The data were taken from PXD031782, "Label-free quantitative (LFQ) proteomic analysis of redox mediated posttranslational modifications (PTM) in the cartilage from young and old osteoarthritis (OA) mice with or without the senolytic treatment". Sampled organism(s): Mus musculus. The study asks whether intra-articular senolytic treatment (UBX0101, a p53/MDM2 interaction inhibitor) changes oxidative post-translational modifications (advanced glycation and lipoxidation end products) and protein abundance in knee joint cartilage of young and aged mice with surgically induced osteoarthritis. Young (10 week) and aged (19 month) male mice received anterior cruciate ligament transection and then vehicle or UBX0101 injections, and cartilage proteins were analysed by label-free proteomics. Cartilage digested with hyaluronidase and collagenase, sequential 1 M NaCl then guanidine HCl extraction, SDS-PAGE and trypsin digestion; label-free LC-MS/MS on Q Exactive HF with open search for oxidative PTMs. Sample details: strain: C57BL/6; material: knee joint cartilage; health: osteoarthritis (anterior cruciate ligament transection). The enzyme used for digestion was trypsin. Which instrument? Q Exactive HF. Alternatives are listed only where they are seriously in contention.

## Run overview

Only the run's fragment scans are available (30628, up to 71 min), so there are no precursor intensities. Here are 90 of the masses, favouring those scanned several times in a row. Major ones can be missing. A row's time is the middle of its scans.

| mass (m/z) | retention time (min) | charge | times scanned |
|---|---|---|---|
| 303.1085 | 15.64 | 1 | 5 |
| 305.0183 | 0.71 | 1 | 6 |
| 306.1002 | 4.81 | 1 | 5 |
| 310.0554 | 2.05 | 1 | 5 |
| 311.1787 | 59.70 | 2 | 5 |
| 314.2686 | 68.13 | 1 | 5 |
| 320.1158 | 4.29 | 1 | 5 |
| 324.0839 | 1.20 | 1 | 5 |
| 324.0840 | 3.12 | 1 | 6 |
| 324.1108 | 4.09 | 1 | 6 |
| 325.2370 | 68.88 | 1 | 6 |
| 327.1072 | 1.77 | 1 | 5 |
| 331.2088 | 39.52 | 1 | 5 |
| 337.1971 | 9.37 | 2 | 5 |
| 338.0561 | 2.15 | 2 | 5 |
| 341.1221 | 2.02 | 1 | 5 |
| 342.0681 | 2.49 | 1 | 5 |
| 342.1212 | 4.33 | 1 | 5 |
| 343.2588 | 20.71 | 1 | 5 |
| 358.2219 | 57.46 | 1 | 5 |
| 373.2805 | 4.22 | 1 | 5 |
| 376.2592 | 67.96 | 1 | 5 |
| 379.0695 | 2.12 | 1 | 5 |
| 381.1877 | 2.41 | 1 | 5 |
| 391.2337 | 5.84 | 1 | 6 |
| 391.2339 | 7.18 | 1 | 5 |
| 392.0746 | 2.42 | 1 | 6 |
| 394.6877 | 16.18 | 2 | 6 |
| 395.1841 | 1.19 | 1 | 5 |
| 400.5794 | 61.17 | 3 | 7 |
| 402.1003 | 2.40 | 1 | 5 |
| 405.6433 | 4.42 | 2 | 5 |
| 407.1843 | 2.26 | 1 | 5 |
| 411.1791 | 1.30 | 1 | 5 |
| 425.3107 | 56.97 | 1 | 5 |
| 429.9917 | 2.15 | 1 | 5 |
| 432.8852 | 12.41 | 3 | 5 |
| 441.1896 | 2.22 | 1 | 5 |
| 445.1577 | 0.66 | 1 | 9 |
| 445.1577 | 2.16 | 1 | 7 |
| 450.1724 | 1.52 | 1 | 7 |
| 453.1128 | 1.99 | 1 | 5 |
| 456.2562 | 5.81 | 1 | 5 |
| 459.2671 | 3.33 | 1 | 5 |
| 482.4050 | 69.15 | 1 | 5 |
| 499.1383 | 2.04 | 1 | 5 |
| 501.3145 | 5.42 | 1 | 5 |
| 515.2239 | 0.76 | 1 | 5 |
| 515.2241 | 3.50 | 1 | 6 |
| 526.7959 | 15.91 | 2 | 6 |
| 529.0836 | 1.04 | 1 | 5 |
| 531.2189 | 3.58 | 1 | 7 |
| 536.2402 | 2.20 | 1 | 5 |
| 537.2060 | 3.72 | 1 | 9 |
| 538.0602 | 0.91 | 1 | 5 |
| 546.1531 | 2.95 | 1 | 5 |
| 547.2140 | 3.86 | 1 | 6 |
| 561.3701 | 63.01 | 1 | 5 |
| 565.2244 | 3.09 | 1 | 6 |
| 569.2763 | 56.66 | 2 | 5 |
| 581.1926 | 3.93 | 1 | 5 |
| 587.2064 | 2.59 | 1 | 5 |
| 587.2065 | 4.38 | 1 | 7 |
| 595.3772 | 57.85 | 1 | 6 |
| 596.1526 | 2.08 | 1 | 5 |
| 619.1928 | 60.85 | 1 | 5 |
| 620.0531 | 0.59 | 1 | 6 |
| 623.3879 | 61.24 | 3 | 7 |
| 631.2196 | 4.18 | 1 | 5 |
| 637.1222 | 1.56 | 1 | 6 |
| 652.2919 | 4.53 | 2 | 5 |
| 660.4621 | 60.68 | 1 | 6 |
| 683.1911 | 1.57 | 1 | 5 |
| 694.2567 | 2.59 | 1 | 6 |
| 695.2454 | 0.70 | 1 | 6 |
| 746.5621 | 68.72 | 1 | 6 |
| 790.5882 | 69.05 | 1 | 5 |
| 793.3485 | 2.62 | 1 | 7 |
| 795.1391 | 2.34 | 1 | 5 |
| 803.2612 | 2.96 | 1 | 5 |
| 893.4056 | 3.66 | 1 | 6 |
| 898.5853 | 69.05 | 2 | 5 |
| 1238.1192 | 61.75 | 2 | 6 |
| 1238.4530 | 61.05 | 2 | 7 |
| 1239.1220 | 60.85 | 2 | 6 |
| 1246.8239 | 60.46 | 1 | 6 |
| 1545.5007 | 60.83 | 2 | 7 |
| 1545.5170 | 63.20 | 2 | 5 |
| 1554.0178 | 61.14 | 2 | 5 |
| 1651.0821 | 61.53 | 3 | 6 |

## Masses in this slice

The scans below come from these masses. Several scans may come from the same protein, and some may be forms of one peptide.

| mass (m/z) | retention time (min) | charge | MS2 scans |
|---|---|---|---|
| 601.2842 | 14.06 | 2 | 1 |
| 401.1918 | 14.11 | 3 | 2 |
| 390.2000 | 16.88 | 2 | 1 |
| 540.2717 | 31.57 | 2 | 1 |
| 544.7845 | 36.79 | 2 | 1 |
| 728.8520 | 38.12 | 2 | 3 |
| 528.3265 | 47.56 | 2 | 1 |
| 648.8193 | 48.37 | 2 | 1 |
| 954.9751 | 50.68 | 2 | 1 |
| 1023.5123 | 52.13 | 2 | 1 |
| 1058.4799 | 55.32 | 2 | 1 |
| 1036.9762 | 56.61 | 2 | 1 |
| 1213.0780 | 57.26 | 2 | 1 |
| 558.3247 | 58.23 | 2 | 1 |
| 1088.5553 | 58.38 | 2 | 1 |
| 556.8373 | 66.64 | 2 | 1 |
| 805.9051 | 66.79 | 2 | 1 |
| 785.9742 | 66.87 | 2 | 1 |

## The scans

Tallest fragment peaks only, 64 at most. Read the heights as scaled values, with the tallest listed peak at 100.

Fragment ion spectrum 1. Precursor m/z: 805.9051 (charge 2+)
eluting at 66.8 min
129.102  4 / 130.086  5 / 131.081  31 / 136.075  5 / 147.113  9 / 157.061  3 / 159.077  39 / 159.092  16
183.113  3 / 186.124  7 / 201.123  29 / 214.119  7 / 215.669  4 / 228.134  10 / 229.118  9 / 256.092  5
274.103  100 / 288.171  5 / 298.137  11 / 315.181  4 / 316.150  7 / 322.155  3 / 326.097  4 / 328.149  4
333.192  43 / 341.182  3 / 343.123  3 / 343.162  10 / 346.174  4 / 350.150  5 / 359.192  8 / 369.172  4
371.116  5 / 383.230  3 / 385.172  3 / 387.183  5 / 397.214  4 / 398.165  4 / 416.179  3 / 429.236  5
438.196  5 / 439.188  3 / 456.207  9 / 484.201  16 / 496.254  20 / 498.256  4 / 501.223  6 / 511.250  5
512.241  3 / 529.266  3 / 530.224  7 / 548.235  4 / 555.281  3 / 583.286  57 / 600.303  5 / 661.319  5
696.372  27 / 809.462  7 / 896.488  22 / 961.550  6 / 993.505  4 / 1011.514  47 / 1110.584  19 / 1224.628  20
Peaks accounted for:
147.113,y1
333.192,y2
496.254,y3
583.286,y4
696.372,y5
809.462,y6
896.488,y7
1011.514,y8
1110.584,y9
1224.628,y10
159.077,b2
274.103,b3
387.183,b4
600.303,b6
129.102,y1-H2O
130.086,y1-NH3
315.181,y2-H2O
993.505,y8-H2O
256.092,b3-H2O
369.172,b4-H2O
484.201,b5-NH3
131.081,a2
359.192,a4
183.113,int SI-H2O
186.124,int NV-CO
201.123,int SI
214.119,int NV
228.134,int LN
229.118,int DL
298.137,int DSI-H2O
316.150,int DSI
322.155,int YW-CO
343.162,int DLN
350.150,int YW
416.179,int NVDS
429.236,int DSII
136.075,immonium Y
159.092,immonium W
Top hit: SADLNVDSIISYWK (confident)

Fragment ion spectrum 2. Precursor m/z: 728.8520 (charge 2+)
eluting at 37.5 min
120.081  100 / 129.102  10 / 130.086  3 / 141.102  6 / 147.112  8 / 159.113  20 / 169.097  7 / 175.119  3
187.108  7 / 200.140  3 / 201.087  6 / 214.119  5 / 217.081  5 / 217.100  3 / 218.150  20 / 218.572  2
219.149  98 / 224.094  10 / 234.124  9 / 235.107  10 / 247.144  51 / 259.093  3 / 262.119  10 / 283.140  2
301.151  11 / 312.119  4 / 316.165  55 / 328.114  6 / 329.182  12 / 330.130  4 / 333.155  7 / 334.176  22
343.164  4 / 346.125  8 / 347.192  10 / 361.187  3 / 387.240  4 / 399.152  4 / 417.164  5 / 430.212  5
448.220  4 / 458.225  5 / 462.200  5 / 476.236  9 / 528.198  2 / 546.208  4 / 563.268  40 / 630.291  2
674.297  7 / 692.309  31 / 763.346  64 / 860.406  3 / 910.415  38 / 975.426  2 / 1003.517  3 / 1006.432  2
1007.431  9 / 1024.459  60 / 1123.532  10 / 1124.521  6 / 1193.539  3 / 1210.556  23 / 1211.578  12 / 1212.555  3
Peaks accounted for:
147.112,y1
218.150,y2
347.192,y3
476.236,y4
563.268,y5
692.309,y6
763.346,y7
910.415,y8
1024.459,y9
1123.532,y10
1210.556,y11
247.144,b2
334.176,b3
129.102,y1-H2O
130.086,y1-NH3
200.140,y2-H2O
329.182,y3-H2O
458.225,y4-H2O
674.297,y6-H2O
1007.431,y9-NH3
1193.539,y11-NH3
316.165,b3-H2O
219.149,a2
159.113,int SV-CO
169.097,int SV-H2O
187.108,int SV
201.087,int AE
214.119,int VN
217.081,int ES
234.124,int NF-CO
235.107,int FS
259.093,int EE
262.119,int NF
283.140,int SVN-H2O
301.151,int SVN
312.119,int EEA-H2O
328.114,int ESE-H2O
330.130,int EEA
333.155,int NFA
346.125,int ESE
361.187,int VNF
417.164,int AESE
448.220,int FSVN
462.200,int NFAE
120.081,immonium F
Top hit: VFSVNFAESEEAK (confident)

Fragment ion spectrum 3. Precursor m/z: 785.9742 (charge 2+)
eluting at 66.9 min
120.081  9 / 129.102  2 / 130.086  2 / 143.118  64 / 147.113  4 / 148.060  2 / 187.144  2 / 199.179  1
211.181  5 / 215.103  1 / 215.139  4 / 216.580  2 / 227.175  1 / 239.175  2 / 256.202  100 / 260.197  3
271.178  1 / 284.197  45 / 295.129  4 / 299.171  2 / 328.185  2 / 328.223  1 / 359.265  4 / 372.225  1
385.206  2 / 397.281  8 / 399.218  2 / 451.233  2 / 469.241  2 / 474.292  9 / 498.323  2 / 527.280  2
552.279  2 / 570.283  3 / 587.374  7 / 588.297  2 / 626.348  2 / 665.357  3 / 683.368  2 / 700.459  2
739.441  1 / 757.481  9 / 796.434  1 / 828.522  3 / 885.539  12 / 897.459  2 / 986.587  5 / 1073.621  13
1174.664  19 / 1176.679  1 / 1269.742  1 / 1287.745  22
Peaks accounted for:
147.113,y1
260.197,y2
359.265,y3
474.292,y4
587.374,y5
700.459,y6
757.481,y7
828.522,y8
885.539,y9
986.587,y10
1073.621,y11
1174.664,y12
1287.745,y13
284.197,b2
397.281,b3
498.323,b4
129.102,y1-H2O
130.086,y1-NH3
1269.742,y13-H2O
143.118,a1
256.202,a2
187.144,int LT-CO
199.179,int LL-CO
215.103,int DV
215.139,int LT
227.175,int LL
299.171,int GAGI
328.185,int IDV
328.223,int LLT
Top hit: (+57.02)-LLLTSTGAGIIDVIK (likely)

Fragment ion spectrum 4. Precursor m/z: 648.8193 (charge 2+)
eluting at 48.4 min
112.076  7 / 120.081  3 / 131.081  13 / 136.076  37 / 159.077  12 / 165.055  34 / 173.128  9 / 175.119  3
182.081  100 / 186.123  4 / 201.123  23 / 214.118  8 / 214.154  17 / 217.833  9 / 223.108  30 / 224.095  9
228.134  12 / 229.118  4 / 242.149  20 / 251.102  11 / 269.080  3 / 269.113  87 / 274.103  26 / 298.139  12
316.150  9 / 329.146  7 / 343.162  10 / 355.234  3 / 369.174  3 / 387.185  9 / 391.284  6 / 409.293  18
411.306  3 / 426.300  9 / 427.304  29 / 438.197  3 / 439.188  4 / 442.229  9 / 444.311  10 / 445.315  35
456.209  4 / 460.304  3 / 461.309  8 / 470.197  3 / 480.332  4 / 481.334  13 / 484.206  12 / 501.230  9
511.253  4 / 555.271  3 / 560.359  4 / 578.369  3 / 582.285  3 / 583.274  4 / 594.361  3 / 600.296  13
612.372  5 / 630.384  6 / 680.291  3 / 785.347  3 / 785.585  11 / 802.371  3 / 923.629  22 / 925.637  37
Against scan 1, the neutral mass is about 314.17 Da lighter. Shared peaks include that scan's b2, b3, b4 and b6. Shifted by that mass: that scan's y3 to 182.081 (y1 here), y4 to 269.113 (y2 here).
Peaks accounted for:
182.081,y1
269.113,y2
159.077,b2
274.103,b3
387.185,b4
501.230,b5
600.296,b6
251.102,y2-H2O
369.174,b4-H2O
484.206,b5-NH3
582.285,b6-H2O
583.274,b6-NH3
131.081,a2
173.128,int SI-CO
186.123,int NV-CO
201.123,int SI
214.118,int NV
228.134,int LN
229.118,int DL
298.139,int DSI-H2O
316.150,int DSI
329.146,int NVD
343.162,int DLN
442.229,int DLNV
136.076,immonium Y
Top hit: SADLNVDSIISY (confident)

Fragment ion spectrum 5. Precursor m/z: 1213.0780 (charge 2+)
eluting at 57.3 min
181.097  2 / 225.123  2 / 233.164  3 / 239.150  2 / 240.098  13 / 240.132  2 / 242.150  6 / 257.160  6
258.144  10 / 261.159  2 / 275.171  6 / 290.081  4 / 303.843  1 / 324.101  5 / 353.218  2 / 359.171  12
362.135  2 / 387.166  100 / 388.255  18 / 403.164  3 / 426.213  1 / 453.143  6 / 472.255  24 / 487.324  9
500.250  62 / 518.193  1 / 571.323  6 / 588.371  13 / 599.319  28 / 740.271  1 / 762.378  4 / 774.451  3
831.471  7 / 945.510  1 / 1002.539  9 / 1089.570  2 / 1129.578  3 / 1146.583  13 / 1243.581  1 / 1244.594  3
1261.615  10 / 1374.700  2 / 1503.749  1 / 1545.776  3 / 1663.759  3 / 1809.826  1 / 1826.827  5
Peaks accounted for:
275.171,y2
388.255,y3
487.324,y4
588.371,y5
774.451,y6
831.471,y7
945.510,y8
1002.539,y9
1089.570,y10
1146.583,y11
1261.615,y12
1374.700,y13
1503.749,y14
1663.759,y15
1826.827,y16
240.098,b2
387.166,b3
500.250,b4
599.319,b5
762.378,b6
257.160,y2-H2O
258.144,y2-NH3
1244.594,y12-NH3
1809.826,y16-NH3
359.171,a3
472.255,a4
571.323,a5
233.164,int FL-CO
242.150,int LQ
261.159,int FL
290.081,int C(+57.02)E
324.101,int YC(+57.02)
403.164,int C(+57.02)EI
453.143,int YC(+57.02)E
518.193,int C(+57.02)EID
Top hit: (-17.03)-QQFLVYC(+57.02)EIDGSGNGWTVLQK (confident)

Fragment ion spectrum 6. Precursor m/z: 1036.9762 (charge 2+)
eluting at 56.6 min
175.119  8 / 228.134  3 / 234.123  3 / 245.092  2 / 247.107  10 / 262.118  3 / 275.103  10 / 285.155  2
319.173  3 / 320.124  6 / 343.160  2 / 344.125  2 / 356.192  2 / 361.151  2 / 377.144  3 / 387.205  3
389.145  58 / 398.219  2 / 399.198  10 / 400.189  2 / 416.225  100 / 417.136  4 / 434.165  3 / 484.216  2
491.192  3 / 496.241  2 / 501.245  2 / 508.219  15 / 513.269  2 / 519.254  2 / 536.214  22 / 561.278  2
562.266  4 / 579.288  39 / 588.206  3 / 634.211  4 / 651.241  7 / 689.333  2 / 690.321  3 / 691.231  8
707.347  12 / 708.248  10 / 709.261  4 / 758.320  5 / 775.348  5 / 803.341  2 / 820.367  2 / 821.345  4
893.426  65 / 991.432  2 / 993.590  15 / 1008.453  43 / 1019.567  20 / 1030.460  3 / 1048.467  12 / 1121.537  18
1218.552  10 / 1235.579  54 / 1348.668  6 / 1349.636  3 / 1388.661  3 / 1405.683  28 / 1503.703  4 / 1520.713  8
Peaks accounted for:
175.119,y1
319.173,y3
416.225,y4
579.288,y5
707.347,y6
893.426,y7
1008.453,y8
1121.537,y9
1235.579,y10
1348.668,y11
1405.683,y12
1520.713,y13
398.219,y4-H2O
399.198,y4-NH3
562.266,y5-NH3
689.333,y6-H2O
690.321,y6-NH3
991.432,y8-NH3
1218.552,y10-NH3
1388.661,y12-NH3
275.103,b2-NH3
389.145,b3-NH3
536.214,b4-NH3
651.241,b5-NH3
820.367,b7-H2O
821.345,b7-NH3
1048.467,b9-NH3
228.134,int LN
234.123,int NF-CO
262.118,int NF
285.155,int GLN
320.124,int FDG
343.160,int NLD
377.144,int NFD
434.165,int NFDG
Top hit: QYNFDGLNLDWQYPGSR (confident)

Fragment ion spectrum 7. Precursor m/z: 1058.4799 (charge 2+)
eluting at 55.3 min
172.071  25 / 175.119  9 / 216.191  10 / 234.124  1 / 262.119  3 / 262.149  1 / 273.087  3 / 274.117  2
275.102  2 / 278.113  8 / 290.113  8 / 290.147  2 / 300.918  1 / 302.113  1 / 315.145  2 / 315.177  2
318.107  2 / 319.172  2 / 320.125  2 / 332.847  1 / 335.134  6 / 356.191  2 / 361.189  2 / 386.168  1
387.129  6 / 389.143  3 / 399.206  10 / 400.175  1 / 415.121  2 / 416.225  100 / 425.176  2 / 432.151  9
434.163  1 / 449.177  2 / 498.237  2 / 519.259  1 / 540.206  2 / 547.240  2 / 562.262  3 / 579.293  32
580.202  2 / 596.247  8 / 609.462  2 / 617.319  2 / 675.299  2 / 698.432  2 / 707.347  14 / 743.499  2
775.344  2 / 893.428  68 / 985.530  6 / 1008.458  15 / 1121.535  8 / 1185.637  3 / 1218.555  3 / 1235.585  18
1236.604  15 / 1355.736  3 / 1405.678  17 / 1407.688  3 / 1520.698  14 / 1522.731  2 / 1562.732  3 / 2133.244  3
Against scan 6, this peptide measures about 43.01 Da heavier. Recurring here: that scan's y5, y6, y7, y8, y9, y10, y12 and y13.
Peaks accounted for:
175.119,y1
262.149,y2
319.172,y3
416.225,y4
579.293,y5
707.347,y6
893.428,y7
1008.458,y8
1121.535,y9
1235.585,y10
1405.678,y12
1520.698,y13
172.071,b1
335.134,b2
449.177,b3
596.247,b4
399.206,y4-NH3
562.262,y5-NH3
1218.555,y10-NH3
318.107,b2-NH3
432.151,b3-NH3
234.124,int NF-CO
262.119,int NF
274.117,int DW-CO
278.113,int YN
302.113,int DW
315.145,int WQ
320.125,int FDG
434.163,int NFDG
540.206,int YNFD
Top hit: (+43.01)-QYNFDGLNLDWQYPGSR (probable)

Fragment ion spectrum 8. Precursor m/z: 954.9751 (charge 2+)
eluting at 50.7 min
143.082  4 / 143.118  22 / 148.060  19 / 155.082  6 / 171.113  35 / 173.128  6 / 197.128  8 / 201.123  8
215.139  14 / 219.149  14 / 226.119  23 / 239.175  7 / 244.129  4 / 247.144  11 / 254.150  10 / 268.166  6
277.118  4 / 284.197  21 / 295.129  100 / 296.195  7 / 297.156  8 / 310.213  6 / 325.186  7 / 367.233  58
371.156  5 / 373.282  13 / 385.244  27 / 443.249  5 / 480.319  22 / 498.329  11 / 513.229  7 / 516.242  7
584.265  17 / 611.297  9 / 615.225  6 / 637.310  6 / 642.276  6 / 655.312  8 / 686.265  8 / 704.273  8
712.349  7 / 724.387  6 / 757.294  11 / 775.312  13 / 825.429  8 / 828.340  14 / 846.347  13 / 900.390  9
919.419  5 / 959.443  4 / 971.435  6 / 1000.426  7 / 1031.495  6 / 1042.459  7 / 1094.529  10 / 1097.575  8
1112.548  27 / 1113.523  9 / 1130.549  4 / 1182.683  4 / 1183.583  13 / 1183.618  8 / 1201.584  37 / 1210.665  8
Peaks accounted for:
148.060,y1
295.129,y2
171.113,b2
284.197,b3
385.244,b4
498.329,b5
1130.549,b11
1201.584,b12
277.118,y2-H2O
367.233,b4-H2O
480.319,b5-H2O
724.387,b7-H2O
825.429,b8-H2O
1112.548,b11-H2O
1183.583,b12-H2O
143.118,a2
143.082,int AA
173.128,int TV-CO
197.128,int LT-H2O
201.123,int TV
215.139,int LT
219.149,int VF-CO
226.119,int AAT-H2O
244.129,int AAT
247.144,int VF
443.249,int LTID
Top hit: AVLTIDETGTEAAAATVFE (confident)

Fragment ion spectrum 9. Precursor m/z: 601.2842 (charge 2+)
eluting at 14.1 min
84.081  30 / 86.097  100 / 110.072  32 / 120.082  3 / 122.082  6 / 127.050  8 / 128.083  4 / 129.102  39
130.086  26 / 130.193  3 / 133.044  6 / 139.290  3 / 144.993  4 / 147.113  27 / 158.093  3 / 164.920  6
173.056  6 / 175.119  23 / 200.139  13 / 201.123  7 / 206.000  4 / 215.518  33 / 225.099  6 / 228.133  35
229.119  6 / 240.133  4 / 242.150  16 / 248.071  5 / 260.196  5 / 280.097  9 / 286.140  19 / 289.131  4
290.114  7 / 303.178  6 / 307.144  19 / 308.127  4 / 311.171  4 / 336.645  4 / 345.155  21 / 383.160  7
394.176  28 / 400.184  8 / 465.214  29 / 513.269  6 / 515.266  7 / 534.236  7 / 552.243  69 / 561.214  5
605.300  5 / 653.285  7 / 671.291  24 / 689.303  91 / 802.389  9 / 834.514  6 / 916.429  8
Peaks accounted for:
147.113,y1
307.144,y2
394.176,y3
465.214,y4
552.243,y5
689.303,y6
345.155,y6++
802.389,y7
916.429,y8
515.266,y9++
173.056,b2
286.140,b3
400.184,b4
513.269,b5
129.102,y1-H2O
130.086,y1-NH3
289.131,y2-H2O
290.114,y2-NH3
534.236,y5-H2O
671.291,y6-H2O
336.645,y6-NH3++
383.160,b4-NH3
200.139,int LN-CO
201.123,int DL-CO
225.099,int HS
228.133,int LN
229.119,int DL
248.071,int SC(+57.02)
84.081,immonium K-NH3
86.097,immonium L/I
110.072,immonium H
133.044,immonium C(cam)
Top hit: GDLNIHSASC(+57.02)K (confident)

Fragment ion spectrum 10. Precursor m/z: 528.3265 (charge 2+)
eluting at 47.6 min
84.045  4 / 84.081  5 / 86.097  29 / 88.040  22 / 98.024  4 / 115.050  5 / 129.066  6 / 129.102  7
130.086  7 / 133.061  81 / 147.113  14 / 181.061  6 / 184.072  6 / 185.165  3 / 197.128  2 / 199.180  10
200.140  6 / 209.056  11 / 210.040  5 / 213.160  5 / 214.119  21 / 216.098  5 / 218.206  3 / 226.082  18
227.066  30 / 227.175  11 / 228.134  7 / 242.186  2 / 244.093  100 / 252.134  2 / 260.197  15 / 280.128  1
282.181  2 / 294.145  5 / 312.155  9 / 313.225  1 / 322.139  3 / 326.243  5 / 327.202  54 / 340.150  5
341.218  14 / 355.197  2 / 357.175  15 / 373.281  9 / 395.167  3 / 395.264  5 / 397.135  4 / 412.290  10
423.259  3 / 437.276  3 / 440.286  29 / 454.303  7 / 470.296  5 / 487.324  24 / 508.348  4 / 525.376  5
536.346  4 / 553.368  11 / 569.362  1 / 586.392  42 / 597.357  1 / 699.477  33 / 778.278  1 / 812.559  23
Peaks accounted for:
147.113,y1
260.197,y2
373.281,y3
487.324,y4
586.392,y5
699.477,y6
812.559,y7
244.093,b2
357.175,b3
129.102,y1-H2O
130.086,y1-NH3
242.186,y2-H2O
470.296,y4-NH3
569.362,y5-NH3
226.082,b2-H2O
227.066,b2-NH3
340.150,b3-NH3
88.040,a1
216.098,a2
185.165,int IV-CO
199.180,int LI-CO
200.140,int NL-CO
213.160,int IV
214.119,int VN
227.175,int LI
228.134,int NL
326.243,int LIV
327.202,int IVN
341.218,int NLL
440.286,int LIVN
454.303,int QLIV
84.045,immonium Q-NH3
84.081,immonium K-NH3
86.097,immonium L/I
Top hit: DQLIVNLLK (confident)

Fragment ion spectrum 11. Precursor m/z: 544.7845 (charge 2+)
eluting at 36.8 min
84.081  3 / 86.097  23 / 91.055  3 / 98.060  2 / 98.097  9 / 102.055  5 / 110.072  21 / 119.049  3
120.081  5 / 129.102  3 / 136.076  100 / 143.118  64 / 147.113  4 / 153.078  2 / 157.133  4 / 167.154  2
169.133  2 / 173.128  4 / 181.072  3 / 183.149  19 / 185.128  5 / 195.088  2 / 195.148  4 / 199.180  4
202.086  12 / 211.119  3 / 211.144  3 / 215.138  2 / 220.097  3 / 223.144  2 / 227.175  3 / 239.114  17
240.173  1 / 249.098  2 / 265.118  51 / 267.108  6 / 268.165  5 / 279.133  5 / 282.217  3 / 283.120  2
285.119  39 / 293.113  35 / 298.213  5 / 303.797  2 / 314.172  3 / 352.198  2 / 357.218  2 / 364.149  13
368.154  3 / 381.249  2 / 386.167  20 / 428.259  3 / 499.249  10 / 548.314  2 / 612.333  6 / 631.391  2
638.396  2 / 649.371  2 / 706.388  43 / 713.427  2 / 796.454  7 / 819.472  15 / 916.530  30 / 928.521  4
Peaks accounted for:
285.119,y2
386.167,y3
499.249,y4
612.333,y5
796.454,y7
293.113,b2
364.149,b3
267.108,y2-H2O
368.154,y3-H2O
265.118,a2
157.133,int AL-CO
185.128,int AL
199.180,int LL-CO
211.119,int TH-CO
215.138,int LT
227.175,int LL
239.114,int TH
298.213,int ALL
314.172,int EAL
352.198,int LTH
86.097,immonium L/I
102.055,immonium E
110.072,immonium H
136.076,immonium Y
Top hit: YEALLLTHE (confident)

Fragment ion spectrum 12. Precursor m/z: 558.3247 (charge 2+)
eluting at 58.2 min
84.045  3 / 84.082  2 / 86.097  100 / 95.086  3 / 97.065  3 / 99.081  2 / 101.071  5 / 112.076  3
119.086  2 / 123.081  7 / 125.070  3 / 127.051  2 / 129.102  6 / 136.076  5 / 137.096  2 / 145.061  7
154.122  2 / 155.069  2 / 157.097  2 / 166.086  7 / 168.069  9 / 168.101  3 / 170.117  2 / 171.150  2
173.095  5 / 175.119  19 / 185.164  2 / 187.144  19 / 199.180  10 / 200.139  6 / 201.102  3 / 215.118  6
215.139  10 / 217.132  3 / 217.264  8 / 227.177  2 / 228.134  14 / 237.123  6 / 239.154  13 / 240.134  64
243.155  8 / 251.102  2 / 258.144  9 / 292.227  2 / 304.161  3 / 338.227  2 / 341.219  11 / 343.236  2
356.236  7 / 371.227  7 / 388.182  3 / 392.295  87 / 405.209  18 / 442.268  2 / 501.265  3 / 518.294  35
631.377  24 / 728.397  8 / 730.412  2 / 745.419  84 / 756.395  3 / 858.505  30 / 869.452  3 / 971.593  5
Peaks accounted for:
175.119,y1
304.161,y2
405.209,y3
518.294,y4
631.377,y5
745.419,y6
858.505,y7
971.593,y8
145.061,b1
258.144,b2
371.227,b3
388.182,y3-NH3
501.265,y4-NH3
728.397,y6-NH3
240.134,b2-H2O
343.236,a3
187.144,int LT-CO
199.180,int LI-CO
200.139,int IN-CO
215.139,int LT
227.177,int LI
228.134,int IN
341.219,int LIN
442.268,int NILT
84.045,immonium E-H2O
86.097,immonium L/I
Top hit: (+43.01)-TLINILTER (probable)

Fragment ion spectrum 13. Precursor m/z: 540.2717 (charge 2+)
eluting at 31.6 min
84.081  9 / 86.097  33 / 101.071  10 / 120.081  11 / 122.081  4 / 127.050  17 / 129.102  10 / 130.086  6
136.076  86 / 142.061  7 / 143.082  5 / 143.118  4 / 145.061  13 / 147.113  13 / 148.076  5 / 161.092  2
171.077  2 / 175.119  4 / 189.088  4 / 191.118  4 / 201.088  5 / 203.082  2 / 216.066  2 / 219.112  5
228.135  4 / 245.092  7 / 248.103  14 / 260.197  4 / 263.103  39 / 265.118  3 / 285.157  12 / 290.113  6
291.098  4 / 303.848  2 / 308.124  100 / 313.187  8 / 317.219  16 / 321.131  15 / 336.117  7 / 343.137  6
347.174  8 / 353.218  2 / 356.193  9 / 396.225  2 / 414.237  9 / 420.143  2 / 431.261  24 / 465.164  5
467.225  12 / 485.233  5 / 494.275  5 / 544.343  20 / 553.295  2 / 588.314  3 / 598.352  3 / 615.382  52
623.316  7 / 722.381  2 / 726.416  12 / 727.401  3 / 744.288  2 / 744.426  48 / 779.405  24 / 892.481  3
Peaks accounted for:
147.113,y1
260.197,y2
317.219,y3
431.261,y4
544.343,y5
615.382,y6
744.426,y7
336.117,b2
465.164,b3
129.102,y1-H2O
130.086,y1-NH3
414.237,y4-NH3
598.352,y6-NH3
726.416,y7-H2O
727.401,y7-NH3
145.061,a1
308.124,a2
201.088,int EA
228.135,int LN
285.157,int LNG
356.193,int ALNG
84.081,immonium K-NH3
86.097,immonium L/I
136.076,immonium Y
Top hit: (+57.02)-DYEALNGLK (possible) / D(+57.02)YEALNGLK (unlikely)
Too few site-determining ions to place the modification firmly.

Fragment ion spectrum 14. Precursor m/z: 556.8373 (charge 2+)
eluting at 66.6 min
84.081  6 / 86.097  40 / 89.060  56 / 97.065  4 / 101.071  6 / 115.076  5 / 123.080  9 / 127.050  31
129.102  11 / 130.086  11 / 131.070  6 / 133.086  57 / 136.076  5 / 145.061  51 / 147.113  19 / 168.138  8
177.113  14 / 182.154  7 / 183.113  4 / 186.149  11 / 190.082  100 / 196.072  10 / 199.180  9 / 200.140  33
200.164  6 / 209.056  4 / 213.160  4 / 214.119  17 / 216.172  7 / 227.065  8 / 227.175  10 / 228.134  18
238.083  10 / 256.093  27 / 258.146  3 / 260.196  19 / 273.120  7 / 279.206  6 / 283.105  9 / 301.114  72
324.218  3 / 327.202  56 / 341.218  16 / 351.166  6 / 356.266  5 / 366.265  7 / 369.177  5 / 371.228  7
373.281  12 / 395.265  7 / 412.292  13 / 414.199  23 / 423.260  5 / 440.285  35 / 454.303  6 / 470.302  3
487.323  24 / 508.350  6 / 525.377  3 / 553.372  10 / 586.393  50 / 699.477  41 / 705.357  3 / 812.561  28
Against scan 10, the neutral mass is about 57.02 Da heavier. Recurring here: that scan's y1, y2, y3, y4, y5, y6 and y7. Moved by the same mass: scan 10's b2 to 301.114, b3 to 414.199.
Peaks accounted for:
147.113,y1
260.196,y2
373.281,y3
487.323,y4
586.393,y5
699.477,y6
812.561,y7
301.114,b2
414.199,b3
129.102,y1-H2O
130.086,y1-NH3
470.302,y4-NH3
283.105,b2-H2O
145.061,a1
273.120,a2
327.202,int IVN
341.218,int NLL
440.285,int LIVN
454.303,int QLIV
84.081,immonium K-NH3
86.097,immonium L/I
101.071,immonium Q
Top hit: (+57.02)-DQLIVNLLK (likely)

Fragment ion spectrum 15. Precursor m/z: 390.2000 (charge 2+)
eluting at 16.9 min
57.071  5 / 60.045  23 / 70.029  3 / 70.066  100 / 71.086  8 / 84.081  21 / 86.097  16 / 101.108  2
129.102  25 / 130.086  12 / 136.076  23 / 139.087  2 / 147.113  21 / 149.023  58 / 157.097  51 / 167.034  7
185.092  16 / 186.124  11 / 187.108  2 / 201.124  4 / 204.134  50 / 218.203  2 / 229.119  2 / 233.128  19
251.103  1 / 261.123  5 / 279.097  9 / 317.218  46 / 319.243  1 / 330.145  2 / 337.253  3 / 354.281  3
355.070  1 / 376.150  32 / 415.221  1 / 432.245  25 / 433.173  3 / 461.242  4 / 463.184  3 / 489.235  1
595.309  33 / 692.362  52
Peaks accounted for:
147.113,y1
204.134,y2
317.218,y3
432.245,y4
595.309,y5
692.362,y6
185.092,b2
463.184,b4
129.102,y1-H2O
130.086,y1-NH3
186.124,y2-H2O
187.108,y2-NH3
415.221,y4-NH3
330.145,b3-H2O
60.045,a1
157.097,a2
201.124,int DI-CO
229.119,int DI
233.128,int PY-CO
251.103,int YD-CO
261.123,int PY
279.097,int YD
376.150,int PYD
489.235,int PYDI
70.066,immonium P
84.081,immonium K-NH3
86.097,immonium L/I
101.108,immonium K
136.076,immonium Y
Top hit: SPYDIGK (confident)

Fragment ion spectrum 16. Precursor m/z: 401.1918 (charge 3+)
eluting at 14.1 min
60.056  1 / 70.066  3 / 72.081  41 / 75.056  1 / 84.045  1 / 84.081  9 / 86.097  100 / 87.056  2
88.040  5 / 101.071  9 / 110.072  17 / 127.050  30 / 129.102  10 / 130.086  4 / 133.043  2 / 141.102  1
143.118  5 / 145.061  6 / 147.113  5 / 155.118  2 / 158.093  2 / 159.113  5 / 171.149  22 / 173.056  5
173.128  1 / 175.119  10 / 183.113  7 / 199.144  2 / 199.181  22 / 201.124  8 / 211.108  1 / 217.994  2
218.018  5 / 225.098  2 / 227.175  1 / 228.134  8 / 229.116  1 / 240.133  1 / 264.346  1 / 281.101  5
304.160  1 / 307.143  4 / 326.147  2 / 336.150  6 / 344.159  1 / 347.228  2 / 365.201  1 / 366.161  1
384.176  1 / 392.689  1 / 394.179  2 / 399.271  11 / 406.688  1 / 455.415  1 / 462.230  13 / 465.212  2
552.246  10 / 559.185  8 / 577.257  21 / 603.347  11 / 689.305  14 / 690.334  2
Same neutral mass as scan 9, at another charge and at about the same time. The peaks in common include scan 9's b2, y1, y2, y3, y4, y5 and y6.
Peaks accounted for:
147.113,y1
307.143,y2
394.179,y3
465.212,y4
552.246,y5
689.305,y6
173.056,b2
129.102,y1-H2O
130.086,y1-NH3
336.150,y6-H2O++
392.689,y7-H2O++
145.061,a2
84.081,immonium K-NH3
86.097,immonium L/I
87.056,immonium N
88.040,immonium D
110.072,immonium H
133.043,immonium C(cam)
Top hit: GDLNIHSASC(+57.02)K (confident)

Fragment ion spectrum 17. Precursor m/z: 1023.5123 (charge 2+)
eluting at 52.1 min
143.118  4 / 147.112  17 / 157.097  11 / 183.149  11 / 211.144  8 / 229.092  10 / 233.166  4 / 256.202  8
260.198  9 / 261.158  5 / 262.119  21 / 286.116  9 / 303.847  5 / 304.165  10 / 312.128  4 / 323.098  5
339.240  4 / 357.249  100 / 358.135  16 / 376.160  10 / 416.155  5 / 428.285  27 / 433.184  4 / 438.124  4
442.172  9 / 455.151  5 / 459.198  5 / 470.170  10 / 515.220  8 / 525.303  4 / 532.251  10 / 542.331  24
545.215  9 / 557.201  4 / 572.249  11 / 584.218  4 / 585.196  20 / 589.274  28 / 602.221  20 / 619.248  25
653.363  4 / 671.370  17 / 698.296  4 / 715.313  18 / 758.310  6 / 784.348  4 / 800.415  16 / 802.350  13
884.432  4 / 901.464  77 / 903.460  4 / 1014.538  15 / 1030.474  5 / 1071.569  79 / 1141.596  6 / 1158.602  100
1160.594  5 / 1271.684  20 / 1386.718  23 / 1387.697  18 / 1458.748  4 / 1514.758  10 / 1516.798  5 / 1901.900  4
Peaks accounted for:
147.112,y1
260.198,y2
357.249,y3
428.285,y4
542.331,y5
671.370,y6
800.415,y7
901.464,y8
1014.538,y9
1071.569,y10
1158.602,y11
1271.684,y12
1386.718,y13
1514.758,y15
157.097,b1
304.165,b2
532.251,b4
589.274,b5
339.240,y3-H2O
525.303,y5-NH3
653.363,y6-H2O
884.432,y8-NH3
515.220,b4-NH3
572.249,b5-NH3
758.310,b7-NH3
183.149,int PL-CO
211.144,int PL
229.092,int NN
262.119,int FN
286.116,int NNG
358.135,int NGAD
376.160,int FNN
433.184,int FNNG
Top hit: (+43.01)-IFNNGADLSGITEENAPLK (likely)

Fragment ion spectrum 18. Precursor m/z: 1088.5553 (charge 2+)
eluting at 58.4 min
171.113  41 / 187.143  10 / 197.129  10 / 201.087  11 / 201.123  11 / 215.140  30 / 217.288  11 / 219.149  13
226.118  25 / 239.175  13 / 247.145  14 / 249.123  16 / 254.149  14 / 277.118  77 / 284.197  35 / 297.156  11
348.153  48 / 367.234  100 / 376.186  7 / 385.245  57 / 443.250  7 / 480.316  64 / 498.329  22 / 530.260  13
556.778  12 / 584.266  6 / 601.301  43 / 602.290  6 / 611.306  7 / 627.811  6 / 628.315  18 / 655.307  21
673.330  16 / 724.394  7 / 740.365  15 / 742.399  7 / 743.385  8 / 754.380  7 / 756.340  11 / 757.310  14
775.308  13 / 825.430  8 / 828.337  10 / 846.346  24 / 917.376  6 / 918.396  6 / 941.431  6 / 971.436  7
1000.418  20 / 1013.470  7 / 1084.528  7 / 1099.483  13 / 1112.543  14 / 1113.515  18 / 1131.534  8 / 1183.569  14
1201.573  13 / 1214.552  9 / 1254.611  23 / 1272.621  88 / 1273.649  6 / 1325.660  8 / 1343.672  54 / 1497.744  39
Relative to scan 8, this peptide measures about 267.16 Da heavier. The peaks in common include scan 8's b2, b3, b4 and b5.
Peaks accounted for:
215.140,y2
171.113,b2
284.197,b3
385.245,b4
498.329,b5
742.399,b7
1272.621,b13
1343.672,b14
197.129,y2-H2O
367.234,b4-H2O
480.316,b5-H2O
724.394,b7-H2O
825.430,b8-H2O
1112.543,b11-H2O
1254.611,b13-H2O
1325.660,b14-H2O
1497.744,b16-H2O
201.087,int EA
201.123,int TV
219.149,int VF-CO
247.145,int VF
249.123,int FE-CO
277.118,int FE
348.153,int FEA
376.186,int VFE
443.250,int LTID
Top hit: AVLTIDETGTEAAAATVFEAVP (probable)

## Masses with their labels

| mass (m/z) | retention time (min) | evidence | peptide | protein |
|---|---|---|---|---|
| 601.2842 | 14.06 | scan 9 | GDLNIHSASC(+57.02)K | Chil3 |
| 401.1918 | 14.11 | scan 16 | GDLNIHSASC(+57.02)K | Chil3 |
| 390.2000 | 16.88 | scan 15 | SPYDIGK | Chil3 (or a close relative) |
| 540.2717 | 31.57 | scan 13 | (+57.02)-DYEALNGLK (uncertain) | Chil3 (or a close relative), if the peptide is right |
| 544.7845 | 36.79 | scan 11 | YEALLLTHE | Fgg |
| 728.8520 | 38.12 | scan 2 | VFSVNFAESEEAK | Serpina1b (or a close relative) |
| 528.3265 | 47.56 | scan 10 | DQLIVNLLK | Ldha |
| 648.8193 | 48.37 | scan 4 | SADLNVDSIISY | Chil3 |
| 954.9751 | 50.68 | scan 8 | AVLTIDETGTEAAAATVFE | Serpina1b |
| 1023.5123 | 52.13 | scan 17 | (+43.01)-IFNNGADLSGITEENAPLK (uncertain) | Serpina1b (or a close relative), if the peptide is right |
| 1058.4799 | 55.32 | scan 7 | (+43.01)-QYNFDGLNLDWQYPGSR | Chil3 (or a close relative) |
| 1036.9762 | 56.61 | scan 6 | QYNFDGLNLDWQYPGSR | Chil3 (or a close relative) |
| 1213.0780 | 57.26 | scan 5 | (-17.03)-QQFLVYC(+57.02)EIDGSGNGWTVLQK | Fgg |
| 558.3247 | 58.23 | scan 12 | (+43.01)-TLINILTER | Anxa3 |
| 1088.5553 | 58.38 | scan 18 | AVLTIDETGTEAAAATVFEAVP | Serpina1b |
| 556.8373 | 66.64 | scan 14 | (+57.02)-DQLIVNLLK (uncertain) | Ldha, if the peptide is right |
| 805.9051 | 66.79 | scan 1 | SADLNVDSIISYWK | Chil3 |
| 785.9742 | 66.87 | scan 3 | (+57.02)-LLLTSTGAGIIDVIK (uncertain) | Chil3, if the peptide is right |

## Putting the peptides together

- Scans 1, 4, 6, 7, 9, 15 and 16: 5 peptides of Chitinase-like protein 3 (Chil3, O35744). These scans cover residues 129-145, 231-251 and 385-395 of its 398 residues. 2 of the peptides could also come from a close relative. Scans 3 and 13 may belong here too.
- Scans 2, 8 and 18: 3 peptides of Alpha-1-antitrypsin 1-2 (Serpina1b, P22599). These scans cover residues 160-172 and 355-376 of its 413 residues. 1 of the peptides could also come from a close relative. Scan 17 may belong here too.
- Scans 5 and 11: 2 peptides of Fibrinogen gamma chain (Fgg, Q8VCM7). These scans cover residues 121-129 and 201-221 of its 436 residues.